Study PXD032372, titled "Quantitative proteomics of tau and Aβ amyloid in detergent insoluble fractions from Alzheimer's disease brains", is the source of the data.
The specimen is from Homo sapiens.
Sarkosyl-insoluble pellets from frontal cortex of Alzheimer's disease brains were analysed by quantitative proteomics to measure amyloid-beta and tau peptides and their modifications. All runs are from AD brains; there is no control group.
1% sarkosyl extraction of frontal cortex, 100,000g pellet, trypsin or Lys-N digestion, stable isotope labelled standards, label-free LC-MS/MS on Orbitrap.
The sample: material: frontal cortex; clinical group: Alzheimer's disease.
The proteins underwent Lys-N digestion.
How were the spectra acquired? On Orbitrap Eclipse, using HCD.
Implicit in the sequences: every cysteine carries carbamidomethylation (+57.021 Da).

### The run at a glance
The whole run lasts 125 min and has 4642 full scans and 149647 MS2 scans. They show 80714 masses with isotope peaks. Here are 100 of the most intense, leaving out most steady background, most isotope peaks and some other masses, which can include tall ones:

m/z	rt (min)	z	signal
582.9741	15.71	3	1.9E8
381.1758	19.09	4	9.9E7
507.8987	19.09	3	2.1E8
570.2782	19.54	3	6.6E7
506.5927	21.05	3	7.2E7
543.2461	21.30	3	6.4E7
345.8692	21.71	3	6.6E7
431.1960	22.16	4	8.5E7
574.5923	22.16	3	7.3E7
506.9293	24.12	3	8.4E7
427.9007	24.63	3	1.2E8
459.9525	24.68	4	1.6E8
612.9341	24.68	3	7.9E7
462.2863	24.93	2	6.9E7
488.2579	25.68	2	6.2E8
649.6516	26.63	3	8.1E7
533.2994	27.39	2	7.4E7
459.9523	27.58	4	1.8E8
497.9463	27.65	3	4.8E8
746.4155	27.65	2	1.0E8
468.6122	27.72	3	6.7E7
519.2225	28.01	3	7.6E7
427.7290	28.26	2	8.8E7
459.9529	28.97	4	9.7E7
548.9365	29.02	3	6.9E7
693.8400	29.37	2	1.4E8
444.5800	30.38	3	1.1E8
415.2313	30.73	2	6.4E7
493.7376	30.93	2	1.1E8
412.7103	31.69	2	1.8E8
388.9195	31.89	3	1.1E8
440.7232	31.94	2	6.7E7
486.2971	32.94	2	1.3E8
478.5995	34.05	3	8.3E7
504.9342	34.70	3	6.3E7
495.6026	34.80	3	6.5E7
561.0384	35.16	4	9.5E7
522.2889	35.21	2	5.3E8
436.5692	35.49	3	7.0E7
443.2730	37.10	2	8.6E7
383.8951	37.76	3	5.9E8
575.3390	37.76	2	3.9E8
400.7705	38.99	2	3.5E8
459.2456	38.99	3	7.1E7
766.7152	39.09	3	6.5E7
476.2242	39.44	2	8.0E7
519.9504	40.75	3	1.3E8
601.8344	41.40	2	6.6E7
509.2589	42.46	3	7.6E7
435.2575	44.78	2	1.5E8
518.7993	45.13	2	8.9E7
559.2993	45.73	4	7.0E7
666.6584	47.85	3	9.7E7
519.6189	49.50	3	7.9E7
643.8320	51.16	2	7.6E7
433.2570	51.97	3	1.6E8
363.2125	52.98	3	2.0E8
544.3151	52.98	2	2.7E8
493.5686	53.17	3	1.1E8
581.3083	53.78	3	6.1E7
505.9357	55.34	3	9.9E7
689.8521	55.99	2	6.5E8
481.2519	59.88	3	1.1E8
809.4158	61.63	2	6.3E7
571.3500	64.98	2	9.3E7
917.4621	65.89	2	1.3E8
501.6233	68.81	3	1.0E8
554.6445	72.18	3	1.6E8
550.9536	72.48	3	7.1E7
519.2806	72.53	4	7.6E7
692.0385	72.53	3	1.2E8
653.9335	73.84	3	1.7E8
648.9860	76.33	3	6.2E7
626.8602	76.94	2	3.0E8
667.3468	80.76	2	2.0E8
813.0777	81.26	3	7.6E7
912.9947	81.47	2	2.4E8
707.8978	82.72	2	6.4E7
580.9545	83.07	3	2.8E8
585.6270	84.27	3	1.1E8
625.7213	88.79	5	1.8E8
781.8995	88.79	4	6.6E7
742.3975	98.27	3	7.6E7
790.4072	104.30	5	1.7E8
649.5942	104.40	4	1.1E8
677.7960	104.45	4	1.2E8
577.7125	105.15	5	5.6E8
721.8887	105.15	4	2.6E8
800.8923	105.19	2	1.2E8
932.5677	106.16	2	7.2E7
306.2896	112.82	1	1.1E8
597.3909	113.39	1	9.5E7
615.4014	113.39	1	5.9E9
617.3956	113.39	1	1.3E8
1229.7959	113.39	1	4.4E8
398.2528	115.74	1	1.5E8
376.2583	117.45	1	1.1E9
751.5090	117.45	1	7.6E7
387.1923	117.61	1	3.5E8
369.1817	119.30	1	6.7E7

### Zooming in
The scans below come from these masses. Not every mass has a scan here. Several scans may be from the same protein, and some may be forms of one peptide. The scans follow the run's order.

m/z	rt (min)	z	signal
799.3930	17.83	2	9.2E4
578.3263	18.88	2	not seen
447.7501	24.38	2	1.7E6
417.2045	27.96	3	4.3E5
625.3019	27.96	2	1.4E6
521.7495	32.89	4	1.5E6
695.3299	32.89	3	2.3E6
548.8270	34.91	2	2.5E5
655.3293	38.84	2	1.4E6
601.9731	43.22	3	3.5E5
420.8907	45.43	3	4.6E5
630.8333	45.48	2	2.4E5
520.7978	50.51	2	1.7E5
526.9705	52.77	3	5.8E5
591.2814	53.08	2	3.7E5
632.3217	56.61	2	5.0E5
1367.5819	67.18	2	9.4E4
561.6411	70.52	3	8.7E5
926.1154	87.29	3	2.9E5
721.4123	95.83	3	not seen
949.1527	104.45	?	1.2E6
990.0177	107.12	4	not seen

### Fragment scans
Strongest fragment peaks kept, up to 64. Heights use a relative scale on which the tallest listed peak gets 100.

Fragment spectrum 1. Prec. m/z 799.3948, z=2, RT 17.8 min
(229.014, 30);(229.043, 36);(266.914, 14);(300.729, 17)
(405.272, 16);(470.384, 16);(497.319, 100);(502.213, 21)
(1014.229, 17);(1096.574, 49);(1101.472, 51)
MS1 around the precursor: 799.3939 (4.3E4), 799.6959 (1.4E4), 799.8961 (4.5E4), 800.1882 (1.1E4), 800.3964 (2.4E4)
Matched peaks:
ion	m/z
y4	497.319
y11	1096.574
b4	502.213
b11	1101.472
Putative peptide: KEEDPATGTGDPPRK
Confidence in the match: about even
Could also be: none in contention
Protein: Ubiquitin carboxyl-terminal hydrolase 5 (USP5, P45974), if the peptide is right

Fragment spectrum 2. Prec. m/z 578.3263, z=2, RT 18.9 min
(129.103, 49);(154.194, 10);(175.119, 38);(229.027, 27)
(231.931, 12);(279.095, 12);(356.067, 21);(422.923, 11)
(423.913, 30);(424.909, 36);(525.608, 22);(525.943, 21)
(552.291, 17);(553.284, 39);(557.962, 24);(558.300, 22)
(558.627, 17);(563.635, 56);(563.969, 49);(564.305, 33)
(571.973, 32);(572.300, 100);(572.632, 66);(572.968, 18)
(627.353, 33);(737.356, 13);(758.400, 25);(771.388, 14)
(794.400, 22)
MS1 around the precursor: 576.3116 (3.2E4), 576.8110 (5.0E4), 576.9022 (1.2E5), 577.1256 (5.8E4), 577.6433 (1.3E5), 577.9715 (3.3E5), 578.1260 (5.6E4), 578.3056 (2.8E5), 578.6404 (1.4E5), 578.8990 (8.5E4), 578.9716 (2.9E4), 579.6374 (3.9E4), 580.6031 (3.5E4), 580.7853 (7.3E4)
Matched peaks: -
Putative peptide: unknown

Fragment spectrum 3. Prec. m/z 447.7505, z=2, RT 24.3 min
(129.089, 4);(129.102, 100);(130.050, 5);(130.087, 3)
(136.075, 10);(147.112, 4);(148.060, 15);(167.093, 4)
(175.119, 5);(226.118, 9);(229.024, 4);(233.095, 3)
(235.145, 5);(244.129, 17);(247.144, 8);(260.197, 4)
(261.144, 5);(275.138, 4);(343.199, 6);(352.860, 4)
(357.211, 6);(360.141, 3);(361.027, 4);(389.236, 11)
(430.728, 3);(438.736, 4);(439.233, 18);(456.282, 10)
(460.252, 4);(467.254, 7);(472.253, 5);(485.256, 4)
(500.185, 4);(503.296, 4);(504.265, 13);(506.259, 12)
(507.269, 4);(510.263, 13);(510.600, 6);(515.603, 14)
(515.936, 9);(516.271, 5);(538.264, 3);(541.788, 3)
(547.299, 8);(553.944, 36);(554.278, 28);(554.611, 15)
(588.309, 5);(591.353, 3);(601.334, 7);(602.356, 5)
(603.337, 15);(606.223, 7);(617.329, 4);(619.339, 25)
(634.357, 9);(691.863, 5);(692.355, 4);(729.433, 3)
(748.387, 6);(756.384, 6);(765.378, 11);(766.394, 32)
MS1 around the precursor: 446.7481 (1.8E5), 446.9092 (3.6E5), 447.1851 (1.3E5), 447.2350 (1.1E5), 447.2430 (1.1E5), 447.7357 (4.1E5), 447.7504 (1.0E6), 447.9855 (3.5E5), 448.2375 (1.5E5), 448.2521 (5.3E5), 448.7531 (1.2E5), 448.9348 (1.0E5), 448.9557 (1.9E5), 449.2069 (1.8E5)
Matched peaks:
ion	m/z
y1 +E	148.060
y2 +L	261.144
y3 +K	389.236
y4 +D	504.265
y5 +V	603.337
y6 +Y	766.394
b4	506.259
b5 +K	634.357
y1-H2O	130.050
y6-H2O	748.387
b2-NH3	275.138
b5-NH3	617.329
b6-H2O	729.433
precursor-H2O++	438.736
precursor-NH3++	439.233
VDK internal	343.199
DKL internal	357.211
VDKL internal	456.282
immonium Y	136.075
Putative peptide: KYVDKLE
Confidence in the match: almost certain
Could also be: none in contention
Protein: Ubiquitin carboxyl-terminal hydrolase 5 (USP5, P45974)

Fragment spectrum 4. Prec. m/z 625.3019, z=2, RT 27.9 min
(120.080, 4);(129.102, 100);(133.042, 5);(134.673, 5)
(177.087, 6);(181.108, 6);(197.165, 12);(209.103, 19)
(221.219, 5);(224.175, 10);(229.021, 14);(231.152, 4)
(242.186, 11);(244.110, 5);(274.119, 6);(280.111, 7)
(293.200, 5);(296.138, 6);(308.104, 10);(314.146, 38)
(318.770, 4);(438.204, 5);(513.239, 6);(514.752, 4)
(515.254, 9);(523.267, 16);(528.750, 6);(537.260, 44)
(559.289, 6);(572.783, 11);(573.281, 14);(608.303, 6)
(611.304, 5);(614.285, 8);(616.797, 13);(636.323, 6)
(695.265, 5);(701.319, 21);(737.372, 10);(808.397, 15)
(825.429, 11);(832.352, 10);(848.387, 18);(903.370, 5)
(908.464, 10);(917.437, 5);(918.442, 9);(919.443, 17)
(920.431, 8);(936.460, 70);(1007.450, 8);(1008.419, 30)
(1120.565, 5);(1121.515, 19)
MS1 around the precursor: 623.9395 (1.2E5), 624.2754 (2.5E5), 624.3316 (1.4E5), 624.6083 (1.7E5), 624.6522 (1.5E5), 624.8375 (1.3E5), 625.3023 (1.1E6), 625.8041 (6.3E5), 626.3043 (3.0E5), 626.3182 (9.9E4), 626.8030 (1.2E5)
Matched peaks:
ion	m/z
y2 +AS	177.087
y3 +H	314.146
y5 +AQ	513.239
y6 +T	614.285
y7 +S	701.319
y8 +F	848.387
y9 +C	1008.419
y10 +L	1121.515
b2 +KL	242.186
b5 +CFS	636.323
b6 +T	737.372
b7 +A	808.397
b8 +Q	936.460
b9++ +H	537.260
b10++ +A	572.783
y3-H2O	296.138
b2-H2O	224.175
b8-H2O	918.442
b8-NH3	919.443
b9-NH3++	528.750
a8	908.464
precursor-NH3++	616.797
HA-CO internal	181.108
HA internal	209.103
CF-CO internal	280.111
CF internal	308.104
immonium F	120.080
immonium C(cam)	133.042
b10++ M+1	573.281
Putative peptide: KLCFSTAQHAS
Confidence in the match: almost certain
Could also be: none in contention
Protein: Heterogeneous nuclear ribonucleoprotein L (HNRNPL, P14866)

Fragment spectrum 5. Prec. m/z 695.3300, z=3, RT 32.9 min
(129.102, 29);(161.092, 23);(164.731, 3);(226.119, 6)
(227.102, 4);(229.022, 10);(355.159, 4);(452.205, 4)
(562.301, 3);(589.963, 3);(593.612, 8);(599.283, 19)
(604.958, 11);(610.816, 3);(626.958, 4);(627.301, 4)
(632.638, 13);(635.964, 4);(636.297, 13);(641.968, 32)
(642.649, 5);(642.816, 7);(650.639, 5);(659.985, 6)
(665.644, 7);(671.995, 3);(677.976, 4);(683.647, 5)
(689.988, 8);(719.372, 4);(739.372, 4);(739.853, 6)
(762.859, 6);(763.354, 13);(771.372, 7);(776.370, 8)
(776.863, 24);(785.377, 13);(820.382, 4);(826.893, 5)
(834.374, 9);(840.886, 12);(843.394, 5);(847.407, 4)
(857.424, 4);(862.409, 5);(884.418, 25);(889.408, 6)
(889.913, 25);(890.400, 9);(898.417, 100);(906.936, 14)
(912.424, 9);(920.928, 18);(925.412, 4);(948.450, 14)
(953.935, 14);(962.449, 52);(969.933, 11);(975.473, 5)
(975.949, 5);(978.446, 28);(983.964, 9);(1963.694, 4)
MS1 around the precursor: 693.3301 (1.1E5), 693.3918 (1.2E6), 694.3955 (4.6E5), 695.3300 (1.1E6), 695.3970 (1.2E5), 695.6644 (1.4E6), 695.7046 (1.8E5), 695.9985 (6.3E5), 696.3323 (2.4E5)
Matched peaks:
ion	m/z
y2 +AA	161.092
y13++	739.372
y15++ +SE	847.407
y16++ +F	920.928
y17++ +D	978.446
b13++	785.377
b15++ +PE	898.417
b16++ +Q	962.449
y16-NH3++	912.424
y17-NH3++	969.933
b2-H2O	226.119
b2-NH3	227.102
b13-H2O++	776.370
b13-NH3++	776.863
b15-H2O++	889.408
b15-NH3++	889.913
b16-NH3++	953.935
PEQ internal	355.159
Putative peptide: KDFSESRNNRFSTPEQAA
Confidence in the match: highly likely
Could also be: none in contention
Protein: Heterogeneous nuclear ribonucleoprotein L (HNRNPL, P14866)

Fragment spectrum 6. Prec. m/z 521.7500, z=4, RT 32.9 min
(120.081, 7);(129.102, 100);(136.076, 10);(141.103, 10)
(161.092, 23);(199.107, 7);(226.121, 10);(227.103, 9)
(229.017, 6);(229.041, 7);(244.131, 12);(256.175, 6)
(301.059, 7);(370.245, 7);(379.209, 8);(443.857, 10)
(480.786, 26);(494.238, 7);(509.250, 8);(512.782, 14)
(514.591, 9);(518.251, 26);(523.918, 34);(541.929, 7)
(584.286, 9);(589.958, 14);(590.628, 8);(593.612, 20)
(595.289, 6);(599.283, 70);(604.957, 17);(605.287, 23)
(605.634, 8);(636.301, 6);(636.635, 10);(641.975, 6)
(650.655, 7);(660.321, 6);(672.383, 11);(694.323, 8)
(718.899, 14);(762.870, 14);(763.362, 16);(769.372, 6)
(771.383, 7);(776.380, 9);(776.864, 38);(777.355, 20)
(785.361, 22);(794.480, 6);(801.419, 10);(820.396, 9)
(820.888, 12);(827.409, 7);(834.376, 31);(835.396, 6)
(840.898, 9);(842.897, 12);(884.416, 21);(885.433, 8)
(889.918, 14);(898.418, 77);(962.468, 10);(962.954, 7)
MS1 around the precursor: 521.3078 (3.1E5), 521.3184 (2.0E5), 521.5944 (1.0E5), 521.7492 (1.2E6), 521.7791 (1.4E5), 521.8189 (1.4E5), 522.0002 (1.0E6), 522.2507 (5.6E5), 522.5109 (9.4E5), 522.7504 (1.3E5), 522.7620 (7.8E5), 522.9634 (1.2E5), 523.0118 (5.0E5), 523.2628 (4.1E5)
The same neutral mass as scan 5, in a different charge state and at about the same time. Recurring here: that scan's b13++, b15++, b16++ and y2.
Matched peaks:
ion	m/z
y2 +AA	161.092
b2 +KD	244.131
b13++	785.361
b13+++	523.918
b15++ +PE	898.418
b15+++	599.283
b16++ +Q	962.468
b16+++	641.975
b2-H2O	226.121
b2-NH3	227.103
b13-H2O++	776.380
b13-NH3++	776.864
b15-NH3++	889.918
immonium F	120.081
Putative peptide: KDFSESRNNRFSTPEQAA
Confidence in the match: about even
Could also be: none in contention
Protein: Heterogeneous nuclear ribonucleoprotein L (HNRNPL, P14866), if the peptide is right

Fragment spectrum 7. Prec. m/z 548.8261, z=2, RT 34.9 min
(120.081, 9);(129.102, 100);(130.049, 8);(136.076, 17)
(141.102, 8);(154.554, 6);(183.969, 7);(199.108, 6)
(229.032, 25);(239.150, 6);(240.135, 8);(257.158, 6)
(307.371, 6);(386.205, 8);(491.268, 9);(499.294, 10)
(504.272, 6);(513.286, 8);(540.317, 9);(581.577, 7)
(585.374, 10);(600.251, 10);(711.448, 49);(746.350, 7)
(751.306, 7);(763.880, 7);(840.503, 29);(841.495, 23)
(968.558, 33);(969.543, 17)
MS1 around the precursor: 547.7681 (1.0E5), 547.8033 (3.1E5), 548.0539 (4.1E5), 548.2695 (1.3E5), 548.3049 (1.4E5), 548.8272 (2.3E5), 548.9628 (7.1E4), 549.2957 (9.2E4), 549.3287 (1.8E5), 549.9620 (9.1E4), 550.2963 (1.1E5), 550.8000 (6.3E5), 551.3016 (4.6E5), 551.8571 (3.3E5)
Matched peaks:
ion	m/z
y6	711.448
y7 +E	840.503
y8 +Q	968.558
b2 +KQ	257.158
b3 +E	386.205
b2-H2O	239.150
b2-NH3	240.135
precursor-NH3++	540.317
Putative peptide: KQEPLQVRV
Confidence in the match: highly likely
Could also be: none in contention
Protein: Proton-coupled zinc antiporter SLC30A9, mitochondrial (SLC30A9, Q6PML9)

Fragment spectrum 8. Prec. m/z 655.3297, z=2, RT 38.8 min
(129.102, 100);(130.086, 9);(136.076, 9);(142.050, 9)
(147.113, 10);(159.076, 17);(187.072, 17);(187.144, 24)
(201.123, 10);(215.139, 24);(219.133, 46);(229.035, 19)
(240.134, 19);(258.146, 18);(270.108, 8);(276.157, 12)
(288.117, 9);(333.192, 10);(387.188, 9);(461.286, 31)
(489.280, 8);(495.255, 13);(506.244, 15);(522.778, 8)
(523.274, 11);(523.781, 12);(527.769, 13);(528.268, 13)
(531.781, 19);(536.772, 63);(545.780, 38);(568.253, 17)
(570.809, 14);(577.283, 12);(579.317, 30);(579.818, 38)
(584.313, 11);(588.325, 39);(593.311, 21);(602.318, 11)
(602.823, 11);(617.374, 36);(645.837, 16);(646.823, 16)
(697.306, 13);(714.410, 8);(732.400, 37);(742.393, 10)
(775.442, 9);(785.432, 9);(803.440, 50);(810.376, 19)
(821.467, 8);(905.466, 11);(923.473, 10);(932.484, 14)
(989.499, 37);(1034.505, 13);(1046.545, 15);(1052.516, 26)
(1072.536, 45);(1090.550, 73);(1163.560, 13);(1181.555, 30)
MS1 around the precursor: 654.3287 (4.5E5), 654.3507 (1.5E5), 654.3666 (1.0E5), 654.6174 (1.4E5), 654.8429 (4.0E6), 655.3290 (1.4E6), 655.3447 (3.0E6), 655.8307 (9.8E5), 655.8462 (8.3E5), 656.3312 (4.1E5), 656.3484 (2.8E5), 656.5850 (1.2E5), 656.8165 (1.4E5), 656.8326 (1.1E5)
Matched peaks:
ion	m/z
y1 +K	147.113
y2 +E	276.157
y4 +YE	568.253
y5 +E	697.306
y6 +L	810.376
y7 +L	923.473
y8 +E	1052.516
y9 +E	1181.555
b2 +KE	258.146
b3 +E	387.188
b6 +LLE	742.393
b7 +Y	905.466
b8 +E	1034.505
b9 +E	1163.560
y1-H2O	129.102
y1-NH3	130.086
b2-H2O	240.134
precursor-NH3++	646.823
immonium Y	136.076
Putative peptide: KEELLEYEEK
Confidence in the match: almost certain
Could also be: none in contention
Protein: Ubiquitin carboxyl-terminal hydrolase 5 (USP5, P45974)
Probably co-isolated: KGFKGVDAQGTLS, charge 2, m/z 654.35; its peaks: y2 219.133, b3 333.192, b4 461.286, b6 617.374, b7 732.400, b8 803.440

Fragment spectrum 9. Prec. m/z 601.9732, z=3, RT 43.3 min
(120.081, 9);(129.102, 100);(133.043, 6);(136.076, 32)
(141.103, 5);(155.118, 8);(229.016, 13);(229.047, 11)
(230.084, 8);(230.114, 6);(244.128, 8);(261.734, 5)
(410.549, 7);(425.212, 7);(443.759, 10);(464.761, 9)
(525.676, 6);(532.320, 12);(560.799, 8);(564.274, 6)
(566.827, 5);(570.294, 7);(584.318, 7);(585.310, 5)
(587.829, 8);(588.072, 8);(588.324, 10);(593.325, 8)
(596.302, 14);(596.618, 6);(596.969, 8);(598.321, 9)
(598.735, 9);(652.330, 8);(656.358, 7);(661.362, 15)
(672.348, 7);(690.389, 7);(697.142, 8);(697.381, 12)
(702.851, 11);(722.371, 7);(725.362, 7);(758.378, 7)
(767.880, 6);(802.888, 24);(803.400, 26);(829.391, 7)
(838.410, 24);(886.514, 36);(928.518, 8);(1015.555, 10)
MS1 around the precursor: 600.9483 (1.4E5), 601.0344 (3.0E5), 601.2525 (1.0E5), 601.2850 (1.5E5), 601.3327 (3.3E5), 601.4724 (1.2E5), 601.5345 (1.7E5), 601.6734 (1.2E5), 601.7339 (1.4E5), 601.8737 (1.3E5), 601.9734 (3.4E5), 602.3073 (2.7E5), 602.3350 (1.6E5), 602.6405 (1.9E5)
Matched peaks:
ion	m/z
y4	532.320
y5 +E	661.362
y7 +PK	886.514
y7++	443.759
y8 +E	1015.555
y10++ +CQ	652.330
y11++ +T	702.851
y13++ +AE	802.888
y14++ +A	838.410
y14-H2O++	829.391
precursor-NH3+++	596.302
immonium F	120.081
immonium C(cam)	133.043
Putative peptide: KAAETCQEPKEFRLP
Confidence in the match: almost certain
Could also be: none in contention
Protein: NADH dehydrogenase [ubiquinone] 1 alpha subcomplex assembly factor 4 (NDUFAF4, Q9P032)

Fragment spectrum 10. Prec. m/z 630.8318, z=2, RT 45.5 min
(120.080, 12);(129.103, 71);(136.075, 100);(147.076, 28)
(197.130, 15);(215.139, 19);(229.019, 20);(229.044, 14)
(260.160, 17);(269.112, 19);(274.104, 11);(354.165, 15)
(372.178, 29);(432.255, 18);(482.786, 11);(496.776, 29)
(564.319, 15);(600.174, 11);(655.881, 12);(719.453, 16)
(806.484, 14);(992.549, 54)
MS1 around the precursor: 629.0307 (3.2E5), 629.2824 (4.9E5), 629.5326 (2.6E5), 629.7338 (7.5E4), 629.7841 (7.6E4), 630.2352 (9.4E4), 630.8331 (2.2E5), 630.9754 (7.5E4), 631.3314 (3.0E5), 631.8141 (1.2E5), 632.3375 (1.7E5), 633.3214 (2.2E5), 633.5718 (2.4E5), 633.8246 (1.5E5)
Matched peaks:
ion	m/z
y2 +YS	269.112
b7	719.453
b8 +S	806.484
b9++ +G	432.255
b10 +E	992.549
b10++	496.776
SGE internal	274.104
immonium Y	136.075
Putative peptide: KLGHGLLSGEYS
Confidence in the match: highly likely
Could also be: none in contention
Protein: Ubiquitin carboxyl-terminal hydrolase 5 (USP5, P45974)

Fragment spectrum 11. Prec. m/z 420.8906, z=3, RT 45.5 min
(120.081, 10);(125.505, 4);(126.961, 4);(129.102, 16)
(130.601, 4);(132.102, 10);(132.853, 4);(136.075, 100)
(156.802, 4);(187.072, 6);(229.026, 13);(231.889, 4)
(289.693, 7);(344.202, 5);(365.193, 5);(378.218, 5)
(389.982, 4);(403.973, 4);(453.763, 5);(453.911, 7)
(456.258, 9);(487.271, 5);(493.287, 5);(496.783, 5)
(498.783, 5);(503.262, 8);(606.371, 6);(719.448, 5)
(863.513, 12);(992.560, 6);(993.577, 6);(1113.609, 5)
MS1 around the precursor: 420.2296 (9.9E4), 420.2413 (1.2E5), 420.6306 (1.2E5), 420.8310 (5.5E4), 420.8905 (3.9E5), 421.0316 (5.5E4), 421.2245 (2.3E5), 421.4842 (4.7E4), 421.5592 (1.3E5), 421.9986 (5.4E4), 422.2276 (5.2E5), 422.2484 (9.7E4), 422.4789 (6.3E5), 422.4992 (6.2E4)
The same neutral mass as scan 10, at another charge and at about the same time. Shared peaks include that scan's b7, b10 and b10++.
Matched peaks:
ion	m/z
b5	493.287
b6 +L	606.371
b7 +L	719.448
b9 +SG	863.513
b10 +E	992.560
b10++	496.783
GE internal	187.072
LGHG internal	365.193
immonium Y	136.075
Putative peptide: KLGHGLLSGEYS
Confidence in the match: highly likely
Could also be: none in contention
Protein: Ubiquitin carboxyl-terminal hydrolase 5 (USP5, P45974)

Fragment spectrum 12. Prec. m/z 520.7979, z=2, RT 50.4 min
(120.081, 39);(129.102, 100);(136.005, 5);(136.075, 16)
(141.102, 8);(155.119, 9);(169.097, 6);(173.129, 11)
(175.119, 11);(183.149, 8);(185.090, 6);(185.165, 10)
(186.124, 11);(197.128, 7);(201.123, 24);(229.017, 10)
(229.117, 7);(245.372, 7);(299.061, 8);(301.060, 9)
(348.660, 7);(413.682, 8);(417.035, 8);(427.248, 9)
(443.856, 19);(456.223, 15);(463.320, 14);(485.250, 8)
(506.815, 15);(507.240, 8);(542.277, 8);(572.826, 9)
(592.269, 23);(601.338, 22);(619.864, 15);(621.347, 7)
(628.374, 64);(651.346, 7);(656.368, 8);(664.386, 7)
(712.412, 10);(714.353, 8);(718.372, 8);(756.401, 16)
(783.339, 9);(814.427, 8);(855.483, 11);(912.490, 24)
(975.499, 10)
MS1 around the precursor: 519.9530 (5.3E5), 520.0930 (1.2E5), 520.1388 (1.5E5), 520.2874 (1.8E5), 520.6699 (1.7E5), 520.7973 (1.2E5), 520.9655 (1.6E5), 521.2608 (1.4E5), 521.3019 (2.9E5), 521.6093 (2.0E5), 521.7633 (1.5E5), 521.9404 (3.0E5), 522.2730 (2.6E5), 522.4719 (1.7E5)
Matched peaks:
ion	m/z
y3 +FRY	485.250
y4 +G	542.277
y6 +TL	756.401
y7 +V	855.483
y8 +G	912.490
b2 +KG	186.124
b2-NH3	169.097
immonium F	120.081
immonium Y	136.075
Putative peptide: KGVTLGFRY
Confidence in the match: highly likely
Could also be: none in contention
Protein: Large ribosomal subunit protein uL6 (RPL9, P32969)

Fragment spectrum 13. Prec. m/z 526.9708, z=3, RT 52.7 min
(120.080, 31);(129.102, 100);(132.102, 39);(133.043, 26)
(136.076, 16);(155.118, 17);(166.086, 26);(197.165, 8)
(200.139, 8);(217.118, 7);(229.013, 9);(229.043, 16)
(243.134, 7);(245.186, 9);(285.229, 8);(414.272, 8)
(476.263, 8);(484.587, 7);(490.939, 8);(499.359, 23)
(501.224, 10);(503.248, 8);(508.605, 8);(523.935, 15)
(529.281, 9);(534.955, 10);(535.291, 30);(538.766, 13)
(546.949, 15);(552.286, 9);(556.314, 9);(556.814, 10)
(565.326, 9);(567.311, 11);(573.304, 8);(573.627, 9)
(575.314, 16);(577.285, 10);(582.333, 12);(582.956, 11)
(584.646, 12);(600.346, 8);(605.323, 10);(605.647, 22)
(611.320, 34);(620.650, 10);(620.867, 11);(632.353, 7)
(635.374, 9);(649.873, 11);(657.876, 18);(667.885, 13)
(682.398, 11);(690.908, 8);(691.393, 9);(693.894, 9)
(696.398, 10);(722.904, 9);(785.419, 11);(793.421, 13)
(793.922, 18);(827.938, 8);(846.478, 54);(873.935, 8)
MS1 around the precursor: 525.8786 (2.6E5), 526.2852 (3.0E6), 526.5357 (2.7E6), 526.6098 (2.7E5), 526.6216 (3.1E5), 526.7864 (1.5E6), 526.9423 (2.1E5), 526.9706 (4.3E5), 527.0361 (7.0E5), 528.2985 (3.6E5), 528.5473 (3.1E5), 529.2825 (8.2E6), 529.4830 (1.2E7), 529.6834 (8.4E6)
Matched peaks:
ion	m/z
y1 +F	166.086
y7	846.478
b5	605.323
b11++	657.876
immonium F	120.080
immonium Y	136.076
Putative peptide: KIEYAKPTRLNVF
Confidence in the match: highly likely
Could also be: none in contention
Protein: Heterogeneous nuclear ribonucleoprotein L (HNRNPL, P14866)

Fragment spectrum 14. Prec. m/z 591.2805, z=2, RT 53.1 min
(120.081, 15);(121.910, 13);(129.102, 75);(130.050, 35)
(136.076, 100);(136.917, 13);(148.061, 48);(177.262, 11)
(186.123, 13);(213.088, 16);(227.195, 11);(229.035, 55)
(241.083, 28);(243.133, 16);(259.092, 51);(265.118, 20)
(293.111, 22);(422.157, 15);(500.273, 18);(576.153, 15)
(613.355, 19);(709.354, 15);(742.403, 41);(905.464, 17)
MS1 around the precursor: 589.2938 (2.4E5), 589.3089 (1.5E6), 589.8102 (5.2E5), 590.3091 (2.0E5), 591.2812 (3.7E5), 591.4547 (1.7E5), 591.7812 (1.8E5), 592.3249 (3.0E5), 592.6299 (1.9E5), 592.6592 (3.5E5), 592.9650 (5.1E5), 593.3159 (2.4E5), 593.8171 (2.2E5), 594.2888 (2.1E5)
Compared with scan 8, this peptide measures about 128.10 Da lighter. Shared peaks include scan 8's b6 and b7. Moved by the same mass: that scan's y2 to 148.061 (y1 here).
Matched peaks:
ion	m/z
y1 +E	148.061
b4	500.273
b5 +L	613.355
b6 +E	742.403
b7 +Y	905.464
y1-H2O	130.050
y2-H2O	259.092
y3-H2O	422.157
EL internal	243.133
immonium Y	136.076
Putative peptide: KEELLEYEE
Confidence in the match: almost certain
Could also be: none in contention
Protein: Ubiquitin carboxyl-terminal hydrolase 5 (USP5, P45974)

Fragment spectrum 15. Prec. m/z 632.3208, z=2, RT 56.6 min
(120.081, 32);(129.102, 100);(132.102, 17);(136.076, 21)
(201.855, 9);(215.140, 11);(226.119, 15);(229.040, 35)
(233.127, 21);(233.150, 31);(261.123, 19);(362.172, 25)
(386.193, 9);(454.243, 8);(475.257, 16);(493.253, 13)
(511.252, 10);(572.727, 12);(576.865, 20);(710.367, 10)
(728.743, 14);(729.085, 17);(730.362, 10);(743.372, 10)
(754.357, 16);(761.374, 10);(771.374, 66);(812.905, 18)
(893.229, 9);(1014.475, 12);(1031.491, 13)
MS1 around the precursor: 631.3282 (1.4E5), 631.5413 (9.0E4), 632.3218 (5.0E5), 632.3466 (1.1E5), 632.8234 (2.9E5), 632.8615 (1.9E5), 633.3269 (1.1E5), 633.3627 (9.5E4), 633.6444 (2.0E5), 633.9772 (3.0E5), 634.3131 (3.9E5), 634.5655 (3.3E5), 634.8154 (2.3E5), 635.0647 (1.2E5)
Matched peaks:
ion	m/z
y1 +L	132.102
y2 +T	233.150
b4	454.243
b5 +G	511.252
b7 +PY	771.374
b7++	386.193
b9 +PY	1031.491
y2-H2O	215.140
y4-H2O	475.257
b2-NH3	226.119
b5-H2O	493.253
b7-NH3	754.357
b9-NH3	1014.475
PY-CO internal	233.127
PY internal	261.123
PYT internal	362.172
immonium Y	136.076
Putative peptide: KNPNGPYPYTL
Confidence in the match: almost certain
Could also be: none in contention
Protein: Heterogeneous nuclear ribonucleoprotein L (HNRNPL, P14866)

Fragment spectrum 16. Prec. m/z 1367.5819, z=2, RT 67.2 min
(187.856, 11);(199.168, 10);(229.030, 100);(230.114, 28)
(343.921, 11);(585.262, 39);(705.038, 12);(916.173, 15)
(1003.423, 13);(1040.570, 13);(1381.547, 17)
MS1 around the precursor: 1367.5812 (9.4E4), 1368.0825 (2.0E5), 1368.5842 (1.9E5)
Matched peaks:
ion	m/z
y2 +PN	230.114
y6	585.262
b8	1003.423
b11 +YTN	1381.547
Putative peptide: KNDQDTWDYTNPNLSGQGDPGSNPN
Confidence in the match: about even
Could also be: none in contention
Protein: Heterogeneous nuclear ribonucleoprotein L (HNRNPL, P14866), if the peptide is right

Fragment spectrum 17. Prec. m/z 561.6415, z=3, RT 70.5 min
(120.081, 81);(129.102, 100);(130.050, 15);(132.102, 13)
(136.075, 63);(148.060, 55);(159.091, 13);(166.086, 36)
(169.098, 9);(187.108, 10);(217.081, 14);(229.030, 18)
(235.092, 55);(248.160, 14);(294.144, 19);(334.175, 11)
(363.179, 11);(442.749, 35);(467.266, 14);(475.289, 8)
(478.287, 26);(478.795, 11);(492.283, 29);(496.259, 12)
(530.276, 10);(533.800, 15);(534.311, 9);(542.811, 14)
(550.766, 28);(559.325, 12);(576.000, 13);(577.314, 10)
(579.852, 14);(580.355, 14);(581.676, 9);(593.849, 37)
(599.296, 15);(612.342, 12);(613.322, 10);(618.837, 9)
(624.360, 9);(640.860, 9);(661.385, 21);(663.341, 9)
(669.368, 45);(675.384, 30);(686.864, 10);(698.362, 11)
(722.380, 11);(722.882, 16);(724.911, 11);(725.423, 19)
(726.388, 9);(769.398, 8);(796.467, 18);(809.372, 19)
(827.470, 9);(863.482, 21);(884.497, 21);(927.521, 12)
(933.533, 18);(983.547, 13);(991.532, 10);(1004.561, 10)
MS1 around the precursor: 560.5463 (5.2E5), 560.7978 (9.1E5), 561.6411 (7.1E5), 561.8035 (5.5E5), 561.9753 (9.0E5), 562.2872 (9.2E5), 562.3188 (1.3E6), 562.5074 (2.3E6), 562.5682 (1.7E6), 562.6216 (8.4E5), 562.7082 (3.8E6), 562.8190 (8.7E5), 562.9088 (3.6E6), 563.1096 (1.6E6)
Matched peaks:
ion	m/z
y1 +E	148.060
y2 +S	235.092
b10++	593.849
b11++ +Y	675.384
b12++ +V	724.911
y1-H2O	130.050
y2-H2O	217.081
y13-NH3++	769.398
GIY internal	334.175
immonium F	120.081
immonium Y	136.075
Putative peptide: KDIRKFLDGIYVSE
Confidence in the match: highly likely
Could also be: none in contention
Protein: Large ribosomal subunit protein uL6 (RPL9, P32969)
Probably co-isolated: KDGRISVAGVTSSNVGYLAHAIHQVTK, charge 5, m/z 562.51; its peaks: y2 248.160, y4 475.289, y5 612.342, y7 796.467, b8 827.470, b9 884.497, y9 1004.561

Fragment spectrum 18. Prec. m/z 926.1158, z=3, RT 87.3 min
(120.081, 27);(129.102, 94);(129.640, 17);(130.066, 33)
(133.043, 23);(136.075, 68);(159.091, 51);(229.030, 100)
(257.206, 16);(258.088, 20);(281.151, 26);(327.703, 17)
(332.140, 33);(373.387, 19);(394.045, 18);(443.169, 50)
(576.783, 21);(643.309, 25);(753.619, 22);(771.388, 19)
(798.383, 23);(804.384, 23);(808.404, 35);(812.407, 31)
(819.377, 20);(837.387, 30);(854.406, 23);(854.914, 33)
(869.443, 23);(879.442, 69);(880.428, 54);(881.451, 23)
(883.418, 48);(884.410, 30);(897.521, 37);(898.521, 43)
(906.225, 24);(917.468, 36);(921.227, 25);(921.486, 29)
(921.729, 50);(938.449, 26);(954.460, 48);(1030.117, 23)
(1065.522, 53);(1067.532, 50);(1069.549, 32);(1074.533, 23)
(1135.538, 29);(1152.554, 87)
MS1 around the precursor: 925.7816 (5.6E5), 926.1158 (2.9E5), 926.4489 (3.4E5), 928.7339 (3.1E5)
Matched peaks:
ion	m/z
y2 +YV	281.151
y8	883.418
y9 +A	954.460
y10 +L	1067.532
b7	808.404
b8 +A	879.442
b9 +W	1065.522
b10 +S	1152.554
b10++	576.783
b15++	854.406
b10-NH3	1135.538
PCGQ internal	443.169
immonium C(cam)	133.043
immonium Y	136.075
immonium W	159.091
b15++ M+1	854.914
Putative peptide: KGSIYCVAWSPCGQLLATGSNDKYV at M+2
Confidence in the match: highly likely
Could also be: none in contention
Protein: WD repeat-containing protein 47 (WDR47, O94967)

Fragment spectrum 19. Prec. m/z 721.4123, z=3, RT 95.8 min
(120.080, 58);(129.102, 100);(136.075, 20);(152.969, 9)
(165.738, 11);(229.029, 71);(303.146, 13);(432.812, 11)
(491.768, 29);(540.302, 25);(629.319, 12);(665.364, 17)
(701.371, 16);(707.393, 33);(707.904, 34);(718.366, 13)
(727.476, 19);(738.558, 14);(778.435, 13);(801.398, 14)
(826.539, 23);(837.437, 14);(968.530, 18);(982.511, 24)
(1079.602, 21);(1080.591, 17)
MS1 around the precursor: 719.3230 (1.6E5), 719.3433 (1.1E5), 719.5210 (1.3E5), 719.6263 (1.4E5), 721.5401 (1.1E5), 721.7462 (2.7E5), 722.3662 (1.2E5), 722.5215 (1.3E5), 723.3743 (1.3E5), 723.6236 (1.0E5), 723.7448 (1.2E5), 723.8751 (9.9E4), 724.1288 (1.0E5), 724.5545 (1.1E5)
Matched peaks:
ion	m/z
y2 +HF	303.146
y9++	491.768
y10 +P	1079.602
y10++	540.302
b7	727.476
b8 +V	826.539
immonium F	120.080
Putative peptide: KALSITLVQEPPPVSTVVHF
Confidence in the match: highly likely
Could also be: none in contention
Protein: Tensin-3 (TNS3, Q68CZ2)

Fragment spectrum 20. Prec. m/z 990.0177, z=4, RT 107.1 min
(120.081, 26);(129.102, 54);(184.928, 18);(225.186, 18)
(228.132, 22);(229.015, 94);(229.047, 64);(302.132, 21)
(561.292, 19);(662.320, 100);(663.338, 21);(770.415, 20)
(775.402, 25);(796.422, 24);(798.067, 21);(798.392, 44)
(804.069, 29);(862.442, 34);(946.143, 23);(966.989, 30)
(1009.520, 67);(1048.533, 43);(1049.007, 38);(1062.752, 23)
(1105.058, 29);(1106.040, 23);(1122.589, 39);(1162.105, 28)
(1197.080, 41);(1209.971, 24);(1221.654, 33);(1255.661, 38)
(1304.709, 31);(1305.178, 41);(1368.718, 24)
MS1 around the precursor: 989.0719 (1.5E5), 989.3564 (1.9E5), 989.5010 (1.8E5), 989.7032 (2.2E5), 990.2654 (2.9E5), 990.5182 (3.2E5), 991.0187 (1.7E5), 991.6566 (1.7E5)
Matched peaks:
ion	m/z
y5	662.320
y6 +I	775.402
y7 +S	862.442
y8 +F	1009.520
y9 +L	1122.589
y10 +V	1221.654
b18++	966.989
b19++ +Y	1048.533
b20++ +L	1105.058
b21++ +N	1162.105
b22+++ +S	804.069
b25++ +VVQ	1368.718
b22-NH3++	1197.080
NL internal	228.132
immonium F	120.081
Putative peptide: KPLFGPGYTGIRNLGNSCYLNSVVQVLFSIPDFQR
Confidence in the match: highly likely
Could also be: none in contention
Protein: Ubiquitin carboxyl-terminal hydrolase 5 (USP5, P45974)

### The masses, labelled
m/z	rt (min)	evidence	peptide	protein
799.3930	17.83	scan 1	KEEDPATGTGDPPRK (uncertain)	USP5, if the peptide is right
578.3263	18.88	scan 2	unknown	-
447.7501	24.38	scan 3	KYVDKLE	USP5
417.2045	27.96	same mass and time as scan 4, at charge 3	KLCFSTAQHAS	HNRNPL
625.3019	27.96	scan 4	KLCFSTAQHAS	HNRNPL
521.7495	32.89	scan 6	KDFSESRNNRFSTPEQAA (uncertain)	HNRNPL, if the peptide is right
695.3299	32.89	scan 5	KDFSESRNNRFSTPEQAA	HNRNPL
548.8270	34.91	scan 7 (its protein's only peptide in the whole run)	KQEPLQVRV	SLC30A9 (rests on one peptide)
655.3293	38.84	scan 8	KEELLEYEEK	USP5
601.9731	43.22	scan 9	KAAETCQEPKEFRLP	NDUFAF4
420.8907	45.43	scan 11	KLGHGLLSGEYS	USP5
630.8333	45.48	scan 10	KLGHGLLSGEYS	USP5
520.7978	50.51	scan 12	KGVTLGFRY	RPL9
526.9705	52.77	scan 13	KIEYAKPTRLNVF	HNRNPL
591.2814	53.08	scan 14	KEELLEYEE	USP5
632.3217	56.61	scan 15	KNPNGPYPYTL	HNRNPL
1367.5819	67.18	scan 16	KNDQDTWDYTNPNLSGQGDPGSNPN (uncertain)	HNRNPL, if the peptide is right
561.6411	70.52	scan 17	KDIRKFLDGIYVSE	RPL9
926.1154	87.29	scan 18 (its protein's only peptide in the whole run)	KGSIYCVAWSPCGQLLATGSNDKYV at M+2	WDR47 (rests on one peptide)
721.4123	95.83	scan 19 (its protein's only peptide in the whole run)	KALSITLVQEPPPVSTVVHF	TNS3 (rests on one peptide)
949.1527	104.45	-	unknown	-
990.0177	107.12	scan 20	KPLFGPGYTGIRNLGNSCYLNSVVQVLFSIPDFQR	USP5

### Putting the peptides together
- Scans 3, 8, 10, 11, 14 and 20: 5 peptides of Ubiquitin carboxyl-terminal hydrolase 5 (USP5, P45974). These scans cover residues 318-359, 379-390 and 499-508 of its 858 residues. Scan 1 may belong here too.
- Scans 4, 5, 13 and 15: 4 peptides of Heterogeneous nuclear ribonucleoprotein L (HNRNPL, P14866). These scans cover residues 264-276, 475-492 and 568-589 of its 589 residues. Scans 6 and 16 may belong here too.
- Scans 12 and 17: 2 peptides of Large ribosomal subunit protein uL6 (RPL9, P32969). These scans cover residues 82-90 and 170-183 of its 192 residues.